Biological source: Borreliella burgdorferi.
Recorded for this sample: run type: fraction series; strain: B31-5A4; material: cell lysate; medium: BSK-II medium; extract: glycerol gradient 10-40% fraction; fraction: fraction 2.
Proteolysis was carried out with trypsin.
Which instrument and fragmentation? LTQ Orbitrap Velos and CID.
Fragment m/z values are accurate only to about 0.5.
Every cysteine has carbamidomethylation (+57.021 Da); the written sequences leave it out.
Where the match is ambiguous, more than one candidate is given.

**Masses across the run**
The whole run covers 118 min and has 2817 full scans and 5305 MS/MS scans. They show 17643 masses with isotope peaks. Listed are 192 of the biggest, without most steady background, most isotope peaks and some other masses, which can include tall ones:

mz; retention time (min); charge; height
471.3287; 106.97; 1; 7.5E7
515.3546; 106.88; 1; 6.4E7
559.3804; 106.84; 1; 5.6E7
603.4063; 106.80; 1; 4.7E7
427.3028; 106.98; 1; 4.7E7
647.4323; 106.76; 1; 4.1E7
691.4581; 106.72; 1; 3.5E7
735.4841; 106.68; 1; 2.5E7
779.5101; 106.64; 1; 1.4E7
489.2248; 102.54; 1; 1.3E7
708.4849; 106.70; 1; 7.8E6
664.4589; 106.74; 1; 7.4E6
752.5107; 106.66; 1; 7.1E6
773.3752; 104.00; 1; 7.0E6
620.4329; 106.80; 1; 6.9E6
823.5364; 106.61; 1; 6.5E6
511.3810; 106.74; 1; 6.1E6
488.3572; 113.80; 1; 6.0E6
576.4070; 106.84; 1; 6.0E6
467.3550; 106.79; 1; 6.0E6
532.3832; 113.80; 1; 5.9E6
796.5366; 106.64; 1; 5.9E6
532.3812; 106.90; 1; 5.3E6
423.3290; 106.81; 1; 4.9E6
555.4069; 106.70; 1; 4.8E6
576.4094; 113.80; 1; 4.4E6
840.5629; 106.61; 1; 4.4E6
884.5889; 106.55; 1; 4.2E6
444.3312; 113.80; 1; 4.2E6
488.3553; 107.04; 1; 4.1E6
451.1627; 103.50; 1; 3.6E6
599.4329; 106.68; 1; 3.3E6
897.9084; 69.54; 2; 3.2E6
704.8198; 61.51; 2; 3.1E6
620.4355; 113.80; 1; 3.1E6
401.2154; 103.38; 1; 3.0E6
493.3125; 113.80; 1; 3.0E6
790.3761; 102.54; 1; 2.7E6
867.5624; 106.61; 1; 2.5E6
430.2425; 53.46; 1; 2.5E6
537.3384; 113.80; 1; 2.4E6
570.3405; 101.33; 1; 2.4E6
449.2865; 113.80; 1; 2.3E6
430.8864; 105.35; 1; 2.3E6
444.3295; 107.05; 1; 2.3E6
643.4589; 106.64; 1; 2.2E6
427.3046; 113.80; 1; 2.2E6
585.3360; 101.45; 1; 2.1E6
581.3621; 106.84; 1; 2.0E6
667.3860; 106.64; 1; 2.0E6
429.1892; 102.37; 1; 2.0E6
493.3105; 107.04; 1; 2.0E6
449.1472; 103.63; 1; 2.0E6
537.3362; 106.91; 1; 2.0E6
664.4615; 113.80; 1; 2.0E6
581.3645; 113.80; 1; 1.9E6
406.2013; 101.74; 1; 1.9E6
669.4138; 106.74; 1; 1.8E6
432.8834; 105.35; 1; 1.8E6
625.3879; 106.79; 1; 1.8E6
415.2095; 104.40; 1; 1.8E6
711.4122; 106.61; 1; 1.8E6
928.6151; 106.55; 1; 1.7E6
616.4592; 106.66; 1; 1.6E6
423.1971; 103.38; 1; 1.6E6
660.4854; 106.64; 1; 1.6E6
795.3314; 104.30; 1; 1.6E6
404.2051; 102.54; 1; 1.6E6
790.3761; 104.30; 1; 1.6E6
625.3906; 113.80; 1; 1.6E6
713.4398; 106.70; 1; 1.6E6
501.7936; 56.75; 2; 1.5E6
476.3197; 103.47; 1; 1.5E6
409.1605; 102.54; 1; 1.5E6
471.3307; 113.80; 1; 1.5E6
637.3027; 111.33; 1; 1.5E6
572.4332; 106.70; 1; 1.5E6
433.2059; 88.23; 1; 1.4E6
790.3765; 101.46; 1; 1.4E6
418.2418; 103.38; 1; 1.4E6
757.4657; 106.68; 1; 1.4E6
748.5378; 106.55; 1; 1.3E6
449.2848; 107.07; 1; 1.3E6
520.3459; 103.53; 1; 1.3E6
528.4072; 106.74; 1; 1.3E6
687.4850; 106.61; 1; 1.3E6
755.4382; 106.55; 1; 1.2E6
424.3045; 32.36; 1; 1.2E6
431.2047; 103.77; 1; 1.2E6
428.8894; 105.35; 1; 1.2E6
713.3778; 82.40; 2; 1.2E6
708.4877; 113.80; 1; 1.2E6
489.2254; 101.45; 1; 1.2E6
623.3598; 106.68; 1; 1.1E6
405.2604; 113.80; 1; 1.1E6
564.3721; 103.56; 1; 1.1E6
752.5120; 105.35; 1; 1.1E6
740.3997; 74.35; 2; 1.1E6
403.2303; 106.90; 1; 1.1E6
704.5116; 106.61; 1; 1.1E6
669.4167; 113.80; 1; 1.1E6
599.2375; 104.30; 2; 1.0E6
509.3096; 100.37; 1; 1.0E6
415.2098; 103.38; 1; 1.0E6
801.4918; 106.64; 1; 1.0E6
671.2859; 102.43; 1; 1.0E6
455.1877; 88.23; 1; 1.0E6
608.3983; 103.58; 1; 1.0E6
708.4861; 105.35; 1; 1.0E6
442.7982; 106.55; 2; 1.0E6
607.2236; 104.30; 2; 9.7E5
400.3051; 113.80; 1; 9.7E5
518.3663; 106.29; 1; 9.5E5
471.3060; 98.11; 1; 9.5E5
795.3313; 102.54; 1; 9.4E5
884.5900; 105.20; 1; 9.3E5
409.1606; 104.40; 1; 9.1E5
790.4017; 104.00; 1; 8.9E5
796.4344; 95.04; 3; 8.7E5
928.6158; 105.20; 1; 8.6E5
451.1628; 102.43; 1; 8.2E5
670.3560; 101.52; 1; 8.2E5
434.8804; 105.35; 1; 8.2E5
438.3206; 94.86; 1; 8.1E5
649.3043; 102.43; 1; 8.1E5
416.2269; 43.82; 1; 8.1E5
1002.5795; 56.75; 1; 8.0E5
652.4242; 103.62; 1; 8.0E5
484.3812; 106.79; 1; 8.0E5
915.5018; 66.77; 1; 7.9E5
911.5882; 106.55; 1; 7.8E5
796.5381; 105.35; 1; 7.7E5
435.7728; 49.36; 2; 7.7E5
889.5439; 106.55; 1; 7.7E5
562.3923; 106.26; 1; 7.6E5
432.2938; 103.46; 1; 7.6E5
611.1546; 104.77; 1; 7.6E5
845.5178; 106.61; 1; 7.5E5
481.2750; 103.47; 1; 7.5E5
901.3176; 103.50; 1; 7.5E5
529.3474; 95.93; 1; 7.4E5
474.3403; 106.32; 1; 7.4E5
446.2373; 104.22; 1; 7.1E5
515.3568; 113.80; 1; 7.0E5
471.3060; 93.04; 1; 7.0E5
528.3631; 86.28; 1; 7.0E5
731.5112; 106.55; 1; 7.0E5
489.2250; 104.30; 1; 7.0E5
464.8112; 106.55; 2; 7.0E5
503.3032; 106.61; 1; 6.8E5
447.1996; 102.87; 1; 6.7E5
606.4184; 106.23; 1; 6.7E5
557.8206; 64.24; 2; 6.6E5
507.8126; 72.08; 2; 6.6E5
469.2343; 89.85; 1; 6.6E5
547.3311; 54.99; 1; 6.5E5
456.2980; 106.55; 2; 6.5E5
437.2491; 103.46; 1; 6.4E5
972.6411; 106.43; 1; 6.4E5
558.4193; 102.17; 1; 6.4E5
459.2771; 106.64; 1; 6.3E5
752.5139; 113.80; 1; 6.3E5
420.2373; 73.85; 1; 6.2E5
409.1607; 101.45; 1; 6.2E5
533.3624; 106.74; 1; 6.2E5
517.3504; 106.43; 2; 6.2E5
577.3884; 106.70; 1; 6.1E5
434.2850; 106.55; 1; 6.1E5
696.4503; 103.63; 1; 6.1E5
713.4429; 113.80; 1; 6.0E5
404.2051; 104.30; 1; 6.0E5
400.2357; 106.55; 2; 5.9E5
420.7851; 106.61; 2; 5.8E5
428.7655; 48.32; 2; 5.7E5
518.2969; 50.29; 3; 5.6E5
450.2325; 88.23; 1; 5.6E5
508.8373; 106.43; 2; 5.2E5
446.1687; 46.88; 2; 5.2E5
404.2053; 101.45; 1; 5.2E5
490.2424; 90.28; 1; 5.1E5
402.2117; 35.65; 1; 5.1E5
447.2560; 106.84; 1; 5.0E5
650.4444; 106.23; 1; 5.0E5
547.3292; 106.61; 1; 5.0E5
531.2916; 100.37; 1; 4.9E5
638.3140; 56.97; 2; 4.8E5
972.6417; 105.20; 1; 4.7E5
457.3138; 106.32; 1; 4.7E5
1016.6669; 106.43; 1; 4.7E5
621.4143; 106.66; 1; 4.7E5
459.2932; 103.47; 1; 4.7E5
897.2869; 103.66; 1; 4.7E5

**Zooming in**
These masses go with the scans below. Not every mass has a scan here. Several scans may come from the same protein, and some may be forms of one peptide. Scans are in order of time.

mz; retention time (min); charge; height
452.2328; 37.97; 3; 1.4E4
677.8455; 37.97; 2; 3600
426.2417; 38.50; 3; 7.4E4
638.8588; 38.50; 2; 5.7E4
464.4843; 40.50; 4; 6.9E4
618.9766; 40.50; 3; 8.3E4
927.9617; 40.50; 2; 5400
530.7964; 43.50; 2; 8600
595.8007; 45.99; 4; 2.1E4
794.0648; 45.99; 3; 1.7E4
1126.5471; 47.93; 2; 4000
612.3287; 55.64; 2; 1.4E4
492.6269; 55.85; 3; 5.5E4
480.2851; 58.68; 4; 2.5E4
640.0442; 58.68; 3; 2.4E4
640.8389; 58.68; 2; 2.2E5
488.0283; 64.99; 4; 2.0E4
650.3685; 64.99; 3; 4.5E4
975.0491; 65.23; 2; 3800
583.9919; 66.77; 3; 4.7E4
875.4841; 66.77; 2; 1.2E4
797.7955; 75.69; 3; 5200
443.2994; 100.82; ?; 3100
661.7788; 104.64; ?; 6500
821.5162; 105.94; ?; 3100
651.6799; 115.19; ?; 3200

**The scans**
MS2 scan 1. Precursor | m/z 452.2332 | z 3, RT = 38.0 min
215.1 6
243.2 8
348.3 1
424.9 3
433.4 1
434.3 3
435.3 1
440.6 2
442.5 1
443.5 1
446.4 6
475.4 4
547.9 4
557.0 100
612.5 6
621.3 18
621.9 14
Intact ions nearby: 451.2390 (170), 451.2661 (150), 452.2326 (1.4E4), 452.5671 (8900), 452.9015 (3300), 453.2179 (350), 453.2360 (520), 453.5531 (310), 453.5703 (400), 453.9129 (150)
Fragment assignments: 424.9 y9++ | 475.4 y10++ | 557.0 y11++ | 621.3 y12++ | 243.2 b2 | 547.9 y11-H2O++ | 612.5 y12-H2O++ | 215.1 a2
Match: LEYTGIKSDGSGK
Probability correct: 99%

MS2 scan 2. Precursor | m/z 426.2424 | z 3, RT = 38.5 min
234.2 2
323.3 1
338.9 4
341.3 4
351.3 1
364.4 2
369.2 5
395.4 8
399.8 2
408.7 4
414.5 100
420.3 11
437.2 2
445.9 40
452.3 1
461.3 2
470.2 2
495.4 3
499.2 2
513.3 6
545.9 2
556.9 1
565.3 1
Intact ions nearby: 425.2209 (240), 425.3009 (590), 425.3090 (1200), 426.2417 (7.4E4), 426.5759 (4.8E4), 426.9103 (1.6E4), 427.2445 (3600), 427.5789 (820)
Fragment assignments: 234.2 y2 | 461.3 y4 | 338.9 y6++ | 395.4 y7++ | 445.9 y8++ | 495.4 y9++ | 364.4 y10+++ | 408.7 b8++ | 369.2 b4-H2O | 399.8 b8-H2O++ | 513.3 b10-H2O++ | 420.3 prec-H2O+++
Match: EGTVTLSKNISK
Probability correct: 99%

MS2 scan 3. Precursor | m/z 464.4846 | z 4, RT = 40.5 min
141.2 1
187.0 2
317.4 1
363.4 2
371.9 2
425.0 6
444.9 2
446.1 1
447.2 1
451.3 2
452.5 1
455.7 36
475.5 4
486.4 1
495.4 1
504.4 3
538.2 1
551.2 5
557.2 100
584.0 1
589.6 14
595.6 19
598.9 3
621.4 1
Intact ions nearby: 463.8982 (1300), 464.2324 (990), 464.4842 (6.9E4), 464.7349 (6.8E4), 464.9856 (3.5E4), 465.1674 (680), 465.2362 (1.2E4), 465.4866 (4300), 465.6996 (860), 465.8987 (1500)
Fragment assignments: 425.0 y9++ | 475.5 y10++ | 595.6 y17+++ | 187.0 b2 | 589.6 b11++ | 557.2 y11++ or y16+++
Match: ADGTRLEYTGIKSDGSGK
Probability correct: 99%

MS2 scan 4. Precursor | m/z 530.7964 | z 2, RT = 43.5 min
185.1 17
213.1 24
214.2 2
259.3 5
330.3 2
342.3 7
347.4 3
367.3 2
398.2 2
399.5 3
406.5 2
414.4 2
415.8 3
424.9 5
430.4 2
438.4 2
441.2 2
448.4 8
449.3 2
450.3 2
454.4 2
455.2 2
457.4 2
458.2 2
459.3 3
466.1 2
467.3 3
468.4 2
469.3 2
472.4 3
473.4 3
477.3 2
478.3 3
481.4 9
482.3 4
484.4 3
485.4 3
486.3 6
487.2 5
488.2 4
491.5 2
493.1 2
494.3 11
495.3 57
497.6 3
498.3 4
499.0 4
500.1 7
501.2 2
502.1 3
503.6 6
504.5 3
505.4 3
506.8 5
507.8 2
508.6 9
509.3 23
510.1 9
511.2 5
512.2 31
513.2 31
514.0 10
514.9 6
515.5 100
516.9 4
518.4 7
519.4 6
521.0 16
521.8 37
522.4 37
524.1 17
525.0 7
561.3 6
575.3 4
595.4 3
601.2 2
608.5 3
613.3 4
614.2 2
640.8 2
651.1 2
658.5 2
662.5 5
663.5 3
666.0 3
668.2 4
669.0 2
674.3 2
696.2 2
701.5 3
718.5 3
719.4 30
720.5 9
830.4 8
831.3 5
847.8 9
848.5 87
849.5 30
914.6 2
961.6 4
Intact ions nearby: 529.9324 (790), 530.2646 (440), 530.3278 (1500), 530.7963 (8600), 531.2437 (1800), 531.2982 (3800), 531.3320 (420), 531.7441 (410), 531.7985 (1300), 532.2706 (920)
Fragment assignments: 448.4 y4 | 561.3 y5 | 662.5 y6 | 719.4 y7 | 848.5 y8 | 961.6 y9 | 481.4 y9++ | 213.1 b2 | 342.3 b3 | 613.3 b6 | 914.6 b9 | 701.5 y7-H2O | 595.4 b6-H2O | 185.1 a2 | 521.8 prec-H2O++ | 449.3 y4 isotope | 614.2 b6 isotope | 720.5 y7 isotope | 849.5 y8 isotope
Match: VLEGTLTAEK
Probability correct: 99%

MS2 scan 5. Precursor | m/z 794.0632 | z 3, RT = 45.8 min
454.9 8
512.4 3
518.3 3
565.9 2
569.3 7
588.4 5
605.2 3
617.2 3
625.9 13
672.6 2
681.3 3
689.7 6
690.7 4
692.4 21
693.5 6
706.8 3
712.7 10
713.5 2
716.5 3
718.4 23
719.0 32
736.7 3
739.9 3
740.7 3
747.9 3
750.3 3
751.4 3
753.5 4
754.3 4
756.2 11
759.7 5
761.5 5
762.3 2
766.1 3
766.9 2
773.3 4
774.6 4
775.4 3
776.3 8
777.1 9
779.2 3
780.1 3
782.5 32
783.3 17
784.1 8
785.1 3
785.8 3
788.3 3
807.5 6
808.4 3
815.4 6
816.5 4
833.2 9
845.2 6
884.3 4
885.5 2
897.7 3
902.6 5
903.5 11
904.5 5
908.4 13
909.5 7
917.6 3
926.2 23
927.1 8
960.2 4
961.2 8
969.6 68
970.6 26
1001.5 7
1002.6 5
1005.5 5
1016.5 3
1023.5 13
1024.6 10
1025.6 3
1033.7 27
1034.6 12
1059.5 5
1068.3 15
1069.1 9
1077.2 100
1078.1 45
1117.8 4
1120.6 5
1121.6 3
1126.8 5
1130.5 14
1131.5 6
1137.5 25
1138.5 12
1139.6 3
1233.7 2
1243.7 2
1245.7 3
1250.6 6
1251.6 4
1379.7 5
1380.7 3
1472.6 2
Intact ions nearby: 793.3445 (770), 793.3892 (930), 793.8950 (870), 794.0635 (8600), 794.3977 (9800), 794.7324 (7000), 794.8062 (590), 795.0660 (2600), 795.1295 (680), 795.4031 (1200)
Fragment assignments: 518.3 y5 | 605.2 y6 | 692.4 y7 | 807.5 y8 | 908.4 y9 | 1023.5 y10 | 1137.5 y11 | 1250.6 y12 | 625.9 y12++ | 1379.7 y13 | 739.9 y14++ | 833.2 y16++ | 926.2 y18++ | 969.6 y19++ | 1033.7 y20++ | 1077.2 y21++ | 718.4 y21+++ | 756.2 y22+++ | 716.5 b7 | 815.4 b8 | 902.6 b9 | 1001.5 b10 | 1130.5 b11 | 1243.7 b12 | 588.4 y6-NH3 | 1005.5 y10-H2O | 454.9 y9++ or y13-H2O+++ | 693.5 y7 isotope | 808.4 y8 isotope | 909.5 y9 isotope | 1002.6 b10 isotope | 1024.6 y10 isotope | 1131.5 b11 isotope | 1138.5 y11 isotope | 1251.6 y12 isotope | 1380.7 y13 isotope
Match: NISKSGEVSVELNDTDSSAATKK
Probability correct: 99%

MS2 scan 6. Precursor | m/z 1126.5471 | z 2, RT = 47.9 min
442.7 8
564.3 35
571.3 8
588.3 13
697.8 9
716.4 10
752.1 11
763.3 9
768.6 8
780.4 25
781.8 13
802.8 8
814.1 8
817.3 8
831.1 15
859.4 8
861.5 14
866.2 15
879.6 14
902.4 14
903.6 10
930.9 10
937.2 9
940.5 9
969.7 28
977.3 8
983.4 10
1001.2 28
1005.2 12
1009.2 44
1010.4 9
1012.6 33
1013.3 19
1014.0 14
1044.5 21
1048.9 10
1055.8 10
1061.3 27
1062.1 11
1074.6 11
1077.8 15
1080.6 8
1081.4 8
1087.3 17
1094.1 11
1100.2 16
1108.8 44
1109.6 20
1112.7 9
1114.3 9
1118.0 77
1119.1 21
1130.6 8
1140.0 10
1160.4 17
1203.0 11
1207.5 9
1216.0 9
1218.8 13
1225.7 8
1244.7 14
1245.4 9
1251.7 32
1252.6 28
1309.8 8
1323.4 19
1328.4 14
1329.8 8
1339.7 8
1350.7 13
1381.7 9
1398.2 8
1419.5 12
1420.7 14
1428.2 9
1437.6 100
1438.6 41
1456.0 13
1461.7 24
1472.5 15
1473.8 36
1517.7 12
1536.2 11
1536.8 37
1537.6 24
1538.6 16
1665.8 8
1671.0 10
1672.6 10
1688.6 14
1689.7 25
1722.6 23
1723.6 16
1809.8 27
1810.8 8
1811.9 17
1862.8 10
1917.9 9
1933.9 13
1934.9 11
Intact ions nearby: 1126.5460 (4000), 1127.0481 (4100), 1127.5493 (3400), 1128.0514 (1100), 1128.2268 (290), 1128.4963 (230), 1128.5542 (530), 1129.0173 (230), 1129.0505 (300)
Compared with scan 5, this peptide measures about 128.09 Da lighter. Recurring here: that scan's b7, b9 and b11. Shifted by that mass, divided by the ion's charge: scan 5's y7 to 564.3 (y6 here), y9 to 780.4 (y8 here), y11 to 1009.2 (y10 here), y13 to 1251.7 (y12 here), y20++ to 969.7 (y19++ here).
Fragment assignments: 564.3 y6 | 780.4 y8 | 1009.2 y10 | 1251.7 y12 | 1350.7 y13 | 1437.6 y14 | 1536.8 y15 | 1665.8 y16 | 1722.6 y17 | 1809.8 y18 | 969.7 y19++ | 716.4 b7 | 902.4 b9 | 1130.6 b11 | 1472.5 b14 | 1688.6 b16 | 1862.8 b18 | 1933.9 b19 | 763.3 y8-NH3 | 983.4 b10-H2O | 1225.7 b12-H2O | 1339.7 b13-H2O | 1118.0 prec-H2O++ | 903.6 b9 isotope | 1010.4 y10 isotope | 1252.6 y12 isotope | 1438.6 y14 isotope | 1537.6 y15 isotope | 1723.6 y17 isotope | 1810.8 y18 isotope | 1934.9 b19 isotope
Match: NISKSGEVSVELNDTDSSAATK
Probability correct: 99%

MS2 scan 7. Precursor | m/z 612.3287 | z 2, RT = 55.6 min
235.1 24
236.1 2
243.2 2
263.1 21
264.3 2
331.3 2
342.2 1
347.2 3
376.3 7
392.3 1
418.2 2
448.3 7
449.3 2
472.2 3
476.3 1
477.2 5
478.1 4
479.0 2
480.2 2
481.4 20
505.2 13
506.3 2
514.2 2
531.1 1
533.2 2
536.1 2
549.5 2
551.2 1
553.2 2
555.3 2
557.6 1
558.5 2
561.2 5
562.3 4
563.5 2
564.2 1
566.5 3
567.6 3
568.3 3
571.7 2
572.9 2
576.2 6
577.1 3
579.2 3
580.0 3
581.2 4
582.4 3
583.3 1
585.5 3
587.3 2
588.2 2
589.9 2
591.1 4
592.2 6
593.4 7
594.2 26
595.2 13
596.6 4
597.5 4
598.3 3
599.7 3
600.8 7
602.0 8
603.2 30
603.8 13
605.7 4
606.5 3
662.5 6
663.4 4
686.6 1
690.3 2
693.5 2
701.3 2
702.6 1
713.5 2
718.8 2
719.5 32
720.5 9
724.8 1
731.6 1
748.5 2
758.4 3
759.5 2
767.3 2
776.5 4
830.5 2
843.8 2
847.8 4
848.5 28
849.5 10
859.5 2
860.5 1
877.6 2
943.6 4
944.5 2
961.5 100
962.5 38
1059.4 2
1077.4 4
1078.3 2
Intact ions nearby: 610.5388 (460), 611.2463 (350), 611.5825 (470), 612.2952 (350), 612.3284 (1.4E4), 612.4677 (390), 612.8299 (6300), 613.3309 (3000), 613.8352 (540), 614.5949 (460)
Against scan 4, the neutral mass is about 163.06 Da heavier. Recurring here: that scan's y4, y5, y6, y7, y8, y9 and y9++. Moved by the same mass: scan 4's b2 to 376.3 (b3 here), b3 to 505.2 (b4 here), b6 to 776.5 (b7 here).
Fragment assignments: 347.2 y3 | 448.3 y4 | 561.2 y5 | 662.5 y6 | 719.5 y7 | 848.5 y8 | 961.5 y9 | 481.4 y9++ | 263.1 b2 | 376.3 b3 | 505.2 b4 | 776.5 b7 | 877.6 b8 | 830.5 y8-H2O | 943.6 y9-H2O | 758.4 b7-H2O | 235.1 a2 | 603.2 prec-H2O++ | 449.3 y4 isotope | 506.3 b4 isotope | 720.5 y7 isotope | 759.5 b7-H2O isotope | 849.5 y8 isotope | 962.5 y9 isotope
Match: YVLEGTLTAEK
Probability correct: 99%

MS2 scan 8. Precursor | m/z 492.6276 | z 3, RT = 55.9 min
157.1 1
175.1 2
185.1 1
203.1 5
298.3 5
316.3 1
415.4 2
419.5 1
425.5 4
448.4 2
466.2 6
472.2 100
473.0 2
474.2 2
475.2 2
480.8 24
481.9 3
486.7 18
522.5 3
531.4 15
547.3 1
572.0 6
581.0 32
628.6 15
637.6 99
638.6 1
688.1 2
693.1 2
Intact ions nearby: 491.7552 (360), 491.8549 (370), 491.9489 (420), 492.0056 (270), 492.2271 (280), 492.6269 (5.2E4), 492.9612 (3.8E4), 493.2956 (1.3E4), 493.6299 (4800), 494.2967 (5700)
Fragment assignments: 531.4 y10++ | 581.0 y11++ | 637.6 y12++ | 425.5 y12+++ | 688.1 y13++ | 203.1 b2 | 415.4 b4 | 522.5 y10-H2O++ | 572.0 y11-H2O++ | 628.6 y12-H2O++ | 298.3 b3-H2O | 175.1 a2 | 486.7 prec-H2O+++
Match: TTLVVKEGTVTLSK
Probability correct: 99%

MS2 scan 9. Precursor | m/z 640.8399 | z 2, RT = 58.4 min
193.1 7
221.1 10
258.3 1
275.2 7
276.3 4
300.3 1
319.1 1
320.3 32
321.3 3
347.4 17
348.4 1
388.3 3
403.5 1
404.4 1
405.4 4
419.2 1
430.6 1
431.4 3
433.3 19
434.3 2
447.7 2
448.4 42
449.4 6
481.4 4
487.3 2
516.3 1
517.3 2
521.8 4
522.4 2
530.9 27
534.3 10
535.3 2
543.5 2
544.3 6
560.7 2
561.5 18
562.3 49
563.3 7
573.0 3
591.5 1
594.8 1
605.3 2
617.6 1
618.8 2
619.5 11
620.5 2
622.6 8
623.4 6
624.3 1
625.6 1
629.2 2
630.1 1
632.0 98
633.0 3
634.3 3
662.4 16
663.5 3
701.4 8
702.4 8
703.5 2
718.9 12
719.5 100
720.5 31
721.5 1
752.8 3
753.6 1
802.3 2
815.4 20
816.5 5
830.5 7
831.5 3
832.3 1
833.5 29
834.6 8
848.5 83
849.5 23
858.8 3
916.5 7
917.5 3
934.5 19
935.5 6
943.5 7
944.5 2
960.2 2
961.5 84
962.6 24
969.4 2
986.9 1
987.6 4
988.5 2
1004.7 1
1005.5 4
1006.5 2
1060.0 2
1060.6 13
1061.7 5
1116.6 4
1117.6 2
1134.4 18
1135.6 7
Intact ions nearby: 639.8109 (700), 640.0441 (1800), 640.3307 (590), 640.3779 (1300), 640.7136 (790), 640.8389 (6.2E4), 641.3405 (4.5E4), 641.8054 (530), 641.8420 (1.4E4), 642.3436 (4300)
Relative to scan 7, the neutral mass is about 57.02 Da heavier. The peaks in common include scan 7's y3, y4, y5, y6, y7, y8, y9 and y9++. Moved by the same mass: scan 7's b2 to 320.3 (b3 here), b3 to 433.3 (b4 here), b4 to 562.3 (b5 here), b7 to 833.5 (b8 here), b8 to 934.5 (b9 here).
Fragment assignments: 347.4 y3 | 448.4 y4 | 561.5 y5 | 662.4 y6 | 719.5 y7 | 848.5 y8 | 961.5 y9 | 481.4 y9++ | 1060.6 y10 | 530.9 y10++ | 221.1 b2 | 320.3 b3 | 433.3 b4 | 562.3 b5 | 619.5 b6 | 833.5 b8 | 934.5 b9 | 1005.5 b10 | 1134.4 b11 | 701.4 y7-H2O | 830.5 y8-H2O | 943.5 y9-H2O | 815.4 b8-H2O | 916.5 b9-H2O | 987.6 b10-H2O | 1116.6 b11-H2O | 193.1 a2 | 405.4 a4 | 534.3 a5 | 632.0 prec-H2O++ | 434.3 b4 isotope | 449.4 y4 isotope | 563.3 b5 isotope | 620.5 b6 isotope | 663.5 y6 isotope | 816.5 b8-H2O isotope | 834.6 b8 isotope | 849.5 y8 isotope | 917.5 b9-H2O isotope | 935.5 b9 isotope | 962.6 y9 isotope | 988.5 b10-H2O isotope | 1006.5 b10 isotope | 1061.7 y10 isotope | 1117.6 b11-H2O isotope | 1135.6 b11 isotope
Match: GYVLEGTLTAEK
Probability correct: 99%

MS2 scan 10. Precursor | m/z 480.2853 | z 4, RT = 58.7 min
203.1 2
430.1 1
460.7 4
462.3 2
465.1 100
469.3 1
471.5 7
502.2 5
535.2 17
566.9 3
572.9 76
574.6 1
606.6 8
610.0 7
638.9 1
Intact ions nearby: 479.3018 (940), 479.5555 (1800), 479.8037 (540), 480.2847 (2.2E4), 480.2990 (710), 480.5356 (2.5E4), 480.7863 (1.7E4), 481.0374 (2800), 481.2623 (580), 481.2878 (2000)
Fragment assignments: 502.2 y14+++ | 535.2 y15+++ | 572.9 y16+++ | 606.6 y17+++ | 203.1 b2 | 465.1 b9++
Match: TTLVVKEGTVTLSKNISK
Probability correct: 90%

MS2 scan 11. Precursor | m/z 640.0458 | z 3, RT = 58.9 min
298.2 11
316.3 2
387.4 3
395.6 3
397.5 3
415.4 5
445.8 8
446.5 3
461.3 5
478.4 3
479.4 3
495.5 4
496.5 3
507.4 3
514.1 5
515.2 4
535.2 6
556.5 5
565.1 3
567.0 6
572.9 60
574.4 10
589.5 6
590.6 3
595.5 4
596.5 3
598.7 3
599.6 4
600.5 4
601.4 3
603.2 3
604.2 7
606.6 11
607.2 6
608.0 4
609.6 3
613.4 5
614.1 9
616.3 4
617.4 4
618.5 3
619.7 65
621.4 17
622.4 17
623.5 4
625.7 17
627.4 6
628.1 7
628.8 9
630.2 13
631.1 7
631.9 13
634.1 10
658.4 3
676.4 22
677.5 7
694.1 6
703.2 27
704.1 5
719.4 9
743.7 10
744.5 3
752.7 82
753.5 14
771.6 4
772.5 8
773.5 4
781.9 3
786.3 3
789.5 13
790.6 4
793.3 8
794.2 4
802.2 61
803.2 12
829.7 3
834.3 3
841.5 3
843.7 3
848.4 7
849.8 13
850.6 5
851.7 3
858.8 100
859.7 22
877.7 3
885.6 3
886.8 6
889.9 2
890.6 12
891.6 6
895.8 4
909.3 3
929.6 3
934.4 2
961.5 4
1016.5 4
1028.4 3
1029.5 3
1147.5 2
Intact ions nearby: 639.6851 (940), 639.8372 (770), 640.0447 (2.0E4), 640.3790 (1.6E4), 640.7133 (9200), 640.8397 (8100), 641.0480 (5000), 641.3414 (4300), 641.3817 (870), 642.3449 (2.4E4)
Against scan 8, the neutral mass is about 442.25 Da heavier. Shared peaks include that scan's b4. Moved by the same mass, divided by the ion's charge: that scan's y10++ to 752.7 (y14++ here), y11++ to 802.2 (y15++ here), y12++ to 858.8 (y16++ here), y12+++ to 572.9 (y16+++ here).
Fragment assignments: 461.3 y4 | 589.5 y5 | 676.4 y6 | 789.5 y7 | 890.6 y8 | 445.8 y8++ | 574.4 y11++ | 703.2 y13++ | 752.7 y14++ | 802.2 y15++ | 858.8 y16++ | 572.9 y16+++ | 606.6 y17+++ | 316.3 b3 | 415.4 b4 | 929.6 b9 | 772.5 y7-NH3 | 849.8 y16-H2O++ | 298.2 b3-H2O | 634.1 prec-H2O+++ | 677.5 y6 isotope | 773.5 y7-NH3 isotope | 790.6 y7 isotope | 891.6 y8 isotope
Match: TTLVVKEGTVTLSKNISK
Probability correct: 99%

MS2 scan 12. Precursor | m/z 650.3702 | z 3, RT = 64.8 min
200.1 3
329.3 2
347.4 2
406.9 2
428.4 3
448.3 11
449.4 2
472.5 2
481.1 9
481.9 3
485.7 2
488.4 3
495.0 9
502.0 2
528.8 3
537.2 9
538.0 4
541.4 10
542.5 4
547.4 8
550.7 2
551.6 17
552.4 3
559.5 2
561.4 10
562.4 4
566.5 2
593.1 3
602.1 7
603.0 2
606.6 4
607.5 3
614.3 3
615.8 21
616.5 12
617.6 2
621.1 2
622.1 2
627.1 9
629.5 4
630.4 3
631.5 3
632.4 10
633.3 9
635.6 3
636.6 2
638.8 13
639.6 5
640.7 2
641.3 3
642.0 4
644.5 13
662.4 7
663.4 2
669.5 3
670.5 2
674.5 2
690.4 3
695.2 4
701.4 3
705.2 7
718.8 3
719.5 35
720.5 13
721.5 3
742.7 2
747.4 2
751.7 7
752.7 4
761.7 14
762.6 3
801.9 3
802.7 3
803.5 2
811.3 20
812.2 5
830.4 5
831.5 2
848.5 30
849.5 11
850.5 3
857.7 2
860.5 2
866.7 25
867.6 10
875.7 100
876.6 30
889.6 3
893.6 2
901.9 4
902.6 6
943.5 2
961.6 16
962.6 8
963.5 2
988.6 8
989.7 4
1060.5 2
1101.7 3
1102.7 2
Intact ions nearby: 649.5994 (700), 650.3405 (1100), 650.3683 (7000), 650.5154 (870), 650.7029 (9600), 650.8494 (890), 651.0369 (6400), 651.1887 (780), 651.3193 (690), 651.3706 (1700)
Compared with scan 9, the neutral mass is about 668.42 Da heavier. The peaks in common include scan 9's y4, y5, y6, y7, y8 and y9. Shifted by that mass: scan 9's b2 to 889.6 (b8 here), b3 to 988.6 (b9 here), b4 to 1101.7 (b10 here).
Fragment assignments: 448.3 y4 | 561.4 y5 | 662.4 y6 | 719.5 y7 | 848.5 y8 | 961.6 y9 | 761.7 y14++ | 811.3 y15++ | 875.7 y16++ | 627.1 y17+++ | 200.1 b2 | 428.4 b4 | 541.4 b5 | 669.5 b6 | 889.6 b8 | 988.6 b9 | 495.0 b9++ | 1101.7 b10 | 551.6 b10++ | 615.8 b11++ | 701.4 y7-H2O | 866.7 y16-H2O++ | 449.4 y4 isotope | 542.5 b5 isotope | 562.4 y5 isotope | 663.4 y6 isotope | 720.5 y7 isotope | 849.5 y8 isotope | 962.6 y9 isotope | 989.7 b9 isotope | 1102.7 b10 isotope
Match: AKEVLKGYVLEGTLTAEK
Probability correct: 99%

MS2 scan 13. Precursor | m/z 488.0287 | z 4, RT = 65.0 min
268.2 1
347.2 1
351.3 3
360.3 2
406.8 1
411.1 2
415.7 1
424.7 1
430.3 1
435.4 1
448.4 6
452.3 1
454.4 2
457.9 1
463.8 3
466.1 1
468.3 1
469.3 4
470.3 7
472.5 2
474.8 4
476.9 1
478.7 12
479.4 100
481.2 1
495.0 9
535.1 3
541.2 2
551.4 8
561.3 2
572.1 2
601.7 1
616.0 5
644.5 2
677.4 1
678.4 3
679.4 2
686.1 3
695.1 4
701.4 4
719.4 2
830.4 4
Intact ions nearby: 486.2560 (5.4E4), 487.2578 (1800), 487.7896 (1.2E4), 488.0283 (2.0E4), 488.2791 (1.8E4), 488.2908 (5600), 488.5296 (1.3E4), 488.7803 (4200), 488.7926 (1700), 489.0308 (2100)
Same neutral mass as scan 12, at another charge and at about the same time. The peaks in common include that scan's b9++, b10++, b11++, y4 and y5.
Fragment assignments: 448.4 y4 | 561.3 y5 | 495.0 b9++ | 551.4 b10++ | 616.0 b11++ | 695.1 b13++ | 701.4 y7-H2O | 830.4 y8-H2O
Match: AKEVLKGYVLEGTLTAEK
Probability correct: 99%

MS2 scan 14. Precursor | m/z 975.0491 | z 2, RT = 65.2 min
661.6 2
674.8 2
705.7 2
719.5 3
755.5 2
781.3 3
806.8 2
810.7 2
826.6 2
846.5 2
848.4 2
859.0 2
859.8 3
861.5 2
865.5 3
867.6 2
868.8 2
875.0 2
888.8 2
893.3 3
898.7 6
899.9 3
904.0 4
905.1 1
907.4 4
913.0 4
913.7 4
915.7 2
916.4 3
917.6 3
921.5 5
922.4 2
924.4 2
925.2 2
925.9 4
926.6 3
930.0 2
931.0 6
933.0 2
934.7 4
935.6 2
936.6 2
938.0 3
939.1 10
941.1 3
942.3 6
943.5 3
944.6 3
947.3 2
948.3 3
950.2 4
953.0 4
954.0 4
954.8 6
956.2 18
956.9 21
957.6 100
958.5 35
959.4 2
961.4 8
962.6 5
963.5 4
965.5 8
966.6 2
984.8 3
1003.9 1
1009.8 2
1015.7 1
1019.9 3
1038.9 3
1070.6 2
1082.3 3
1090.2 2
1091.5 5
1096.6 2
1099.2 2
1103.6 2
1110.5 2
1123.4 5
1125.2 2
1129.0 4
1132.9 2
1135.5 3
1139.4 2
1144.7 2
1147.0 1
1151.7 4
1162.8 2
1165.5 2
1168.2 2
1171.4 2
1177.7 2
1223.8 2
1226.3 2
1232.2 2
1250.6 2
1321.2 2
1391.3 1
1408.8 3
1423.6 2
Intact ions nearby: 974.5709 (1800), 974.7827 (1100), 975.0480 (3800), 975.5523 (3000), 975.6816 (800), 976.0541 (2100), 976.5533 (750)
Same neutral mass as scan 12, in a different charge state and at about the same time. Shared peaks include scan 12's y7, y8 and y9.
Fragment assignments: 719.5 y7 | 848.4 y8 | 961.4 y9 | 1408.8 y13 | 962.6 y9 isotope
Match: AKEVLKGYVLEGTLTAEK
Probability correct: 90%

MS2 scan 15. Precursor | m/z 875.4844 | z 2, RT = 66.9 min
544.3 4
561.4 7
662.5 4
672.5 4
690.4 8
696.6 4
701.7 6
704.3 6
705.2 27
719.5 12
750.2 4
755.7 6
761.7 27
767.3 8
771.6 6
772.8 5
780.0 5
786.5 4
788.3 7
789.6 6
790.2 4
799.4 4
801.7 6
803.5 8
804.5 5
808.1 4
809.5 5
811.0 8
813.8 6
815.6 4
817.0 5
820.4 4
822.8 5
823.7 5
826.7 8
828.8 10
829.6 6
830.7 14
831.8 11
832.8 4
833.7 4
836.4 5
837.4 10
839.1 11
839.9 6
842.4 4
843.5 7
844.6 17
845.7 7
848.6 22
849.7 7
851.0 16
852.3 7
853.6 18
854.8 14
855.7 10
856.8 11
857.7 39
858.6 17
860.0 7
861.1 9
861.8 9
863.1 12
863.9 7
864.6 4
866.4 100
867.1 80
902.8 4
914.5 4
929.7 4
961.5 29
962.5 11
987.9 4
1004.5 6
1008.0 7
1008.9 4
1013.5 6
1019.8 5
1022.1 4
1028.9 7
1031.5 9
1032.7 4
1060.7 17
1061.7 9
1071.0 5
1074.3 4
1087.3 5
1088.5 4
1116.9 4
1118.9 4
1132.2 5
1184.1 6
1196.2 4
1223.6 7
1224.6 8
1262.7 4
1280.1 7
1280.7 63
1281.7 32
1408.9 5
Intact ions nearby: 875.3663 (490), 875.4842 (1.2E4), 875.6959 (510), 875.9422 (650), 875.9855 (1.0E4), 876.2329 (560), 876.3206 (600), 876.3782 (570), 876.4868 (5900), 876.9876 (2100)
Compared with scan 14, this peptide measures about 199.13 Da lighter. The peaks in common include that scan's y7, y8, y9 and y13.
Fragment assignments: 561.4 y5 | 719.5 y7 | 848.6 y8 | 961.5 y9 | 1060.7 y10 | 1280.7 y12 | 1408.9 y13 | 705.2 y13++ | 690.4 b6 | 789.6 b7 | 1031.5 b9 | 1262.7 y12-H2O | 672.5 b6-H2O | 761.7 y14++ or a7 | 866.4 prec-H2O++ | 849.7 y8 isotope | 962.5 y9 isotope | 1032.7 b9 isotope | 1061.7 y10 isotope | 1281.7 y12 isotope
Match: EVLKGYVLEGTLTAEK
Probability correct: 99%

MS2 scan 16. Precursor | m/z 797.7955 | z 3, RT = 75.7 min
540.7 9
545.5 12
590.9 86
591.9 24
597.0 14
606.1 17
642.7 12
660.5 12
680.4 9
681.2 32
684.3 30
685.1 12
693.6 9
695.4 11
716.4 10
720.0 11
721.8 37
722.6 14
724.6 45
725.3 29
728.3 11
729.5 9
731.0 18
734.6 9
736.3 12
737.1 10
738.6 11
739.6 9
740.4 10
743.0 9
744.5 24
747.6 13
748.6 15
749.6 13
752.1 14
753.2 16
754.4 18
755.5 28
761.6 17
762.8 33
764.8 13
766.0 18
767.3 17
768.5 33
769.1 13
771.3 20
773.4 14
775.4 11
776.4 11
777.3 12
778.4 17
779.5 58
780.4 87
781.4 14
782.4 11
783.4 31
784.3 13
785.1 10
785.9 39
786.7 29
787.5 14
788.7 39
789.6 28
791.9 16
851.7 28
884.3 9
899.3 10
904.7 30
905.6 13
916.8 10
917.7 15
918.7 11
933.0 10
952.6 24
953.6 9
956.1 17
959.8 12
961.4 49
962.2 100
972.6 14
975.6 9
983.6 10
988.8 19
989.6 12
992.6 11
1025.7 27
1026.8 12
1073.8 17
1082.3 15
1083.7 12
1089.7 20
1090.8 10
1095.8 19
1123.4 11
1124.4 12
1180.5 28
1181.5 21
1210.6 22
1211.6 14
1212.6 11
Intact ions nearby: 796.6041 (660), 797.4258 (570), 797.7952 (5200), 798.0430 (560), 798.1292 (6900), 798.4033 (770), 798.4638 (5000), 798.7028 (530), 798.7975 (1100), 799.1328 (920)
Fragment assignments: 660.5 y6 | 788.7 y7 | 1089.7 y10 | 681.2 y13++ | 851.7 y16++ | 933.0 y17++ | 961.4 y18++ | 1025.7 y19++ | 684.3 y19+++ | 1082.3 y20++ | 721.8 y20+++ | 1090.8 y10 isotope
Match: EVLKGYVLEGTLTAEKTTLVVK
Probability correct: 99%

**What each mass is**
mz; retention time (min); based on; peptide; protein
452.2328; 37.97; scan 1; LEYTGIKSDGSGK; ospA
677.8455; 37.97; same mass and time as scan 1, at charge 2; LEYTGIKSDGSGK; ospA
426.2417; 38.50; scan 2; EGTVTLSKNISK; ospA
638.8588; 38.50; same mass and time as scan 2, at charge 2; EGTVTLSKNISK; ospA
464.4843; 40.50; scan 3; ADGTRLEYTGIKSDGSGK; ospA
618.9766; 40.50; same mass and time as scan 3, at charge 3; ADGTRLEYTGIKSDGSGK; ospA
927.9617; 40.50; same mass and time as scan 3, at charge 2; ADGTRLEYTGIKSDGSGK; ospA
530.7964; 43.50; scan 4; VLEGTLTAEK; ospA
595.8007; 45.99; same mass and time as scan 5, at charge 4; NISKSGEVSVELNDTDSSAATKK; ospA
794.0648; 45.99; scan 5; NISKSGEVSVELNDTDSSAATKK; ospA
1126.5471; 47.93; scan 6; NISKSGEVSVELNDTDSSAATK; ospA
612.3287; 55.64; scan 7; YVLEGTLTAEK; ospA
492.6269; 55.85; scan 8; TTLVVKEGTVTLSK; ospA
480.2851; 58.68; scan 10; TTLVVKEGTVTLSKNISK; ospA
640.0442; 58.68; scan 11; TTLVVKEGTVTLSKNISK; ospA
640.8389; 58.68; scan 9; GYVLEGTLTAEK; ospA
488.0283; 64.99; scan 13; AKEVLKGYVLEGTLTAEK; ospA
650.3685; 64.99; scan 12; AKEVLKGYVLEGTLTAEK; ospA
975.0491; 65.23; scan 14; AKEVLKGYVLEGTLTAEK; ospA
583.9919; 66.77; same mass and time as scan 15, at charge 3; EVLKGYVLEGTLTAEK; ospA
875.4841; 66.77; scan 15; EVLKGYVLEGTLTAEK; ospA
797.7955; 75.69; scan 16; EVLKGYVLEGTLTAEKTTLVVK; ospA
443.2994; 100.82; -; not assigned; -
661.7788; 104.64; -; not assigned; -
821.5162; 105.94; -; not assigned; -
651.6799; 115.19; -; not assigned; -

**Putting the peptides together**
- Scans 1, 2, 3, 4, 5, 6, 7, 8, 9, 10, 11, 12, 13, 14, 15 and 16: 13 peptides of Outer surface protein A (ospA, P0CL66). These scans cover residues 140-212 of its 273 residues.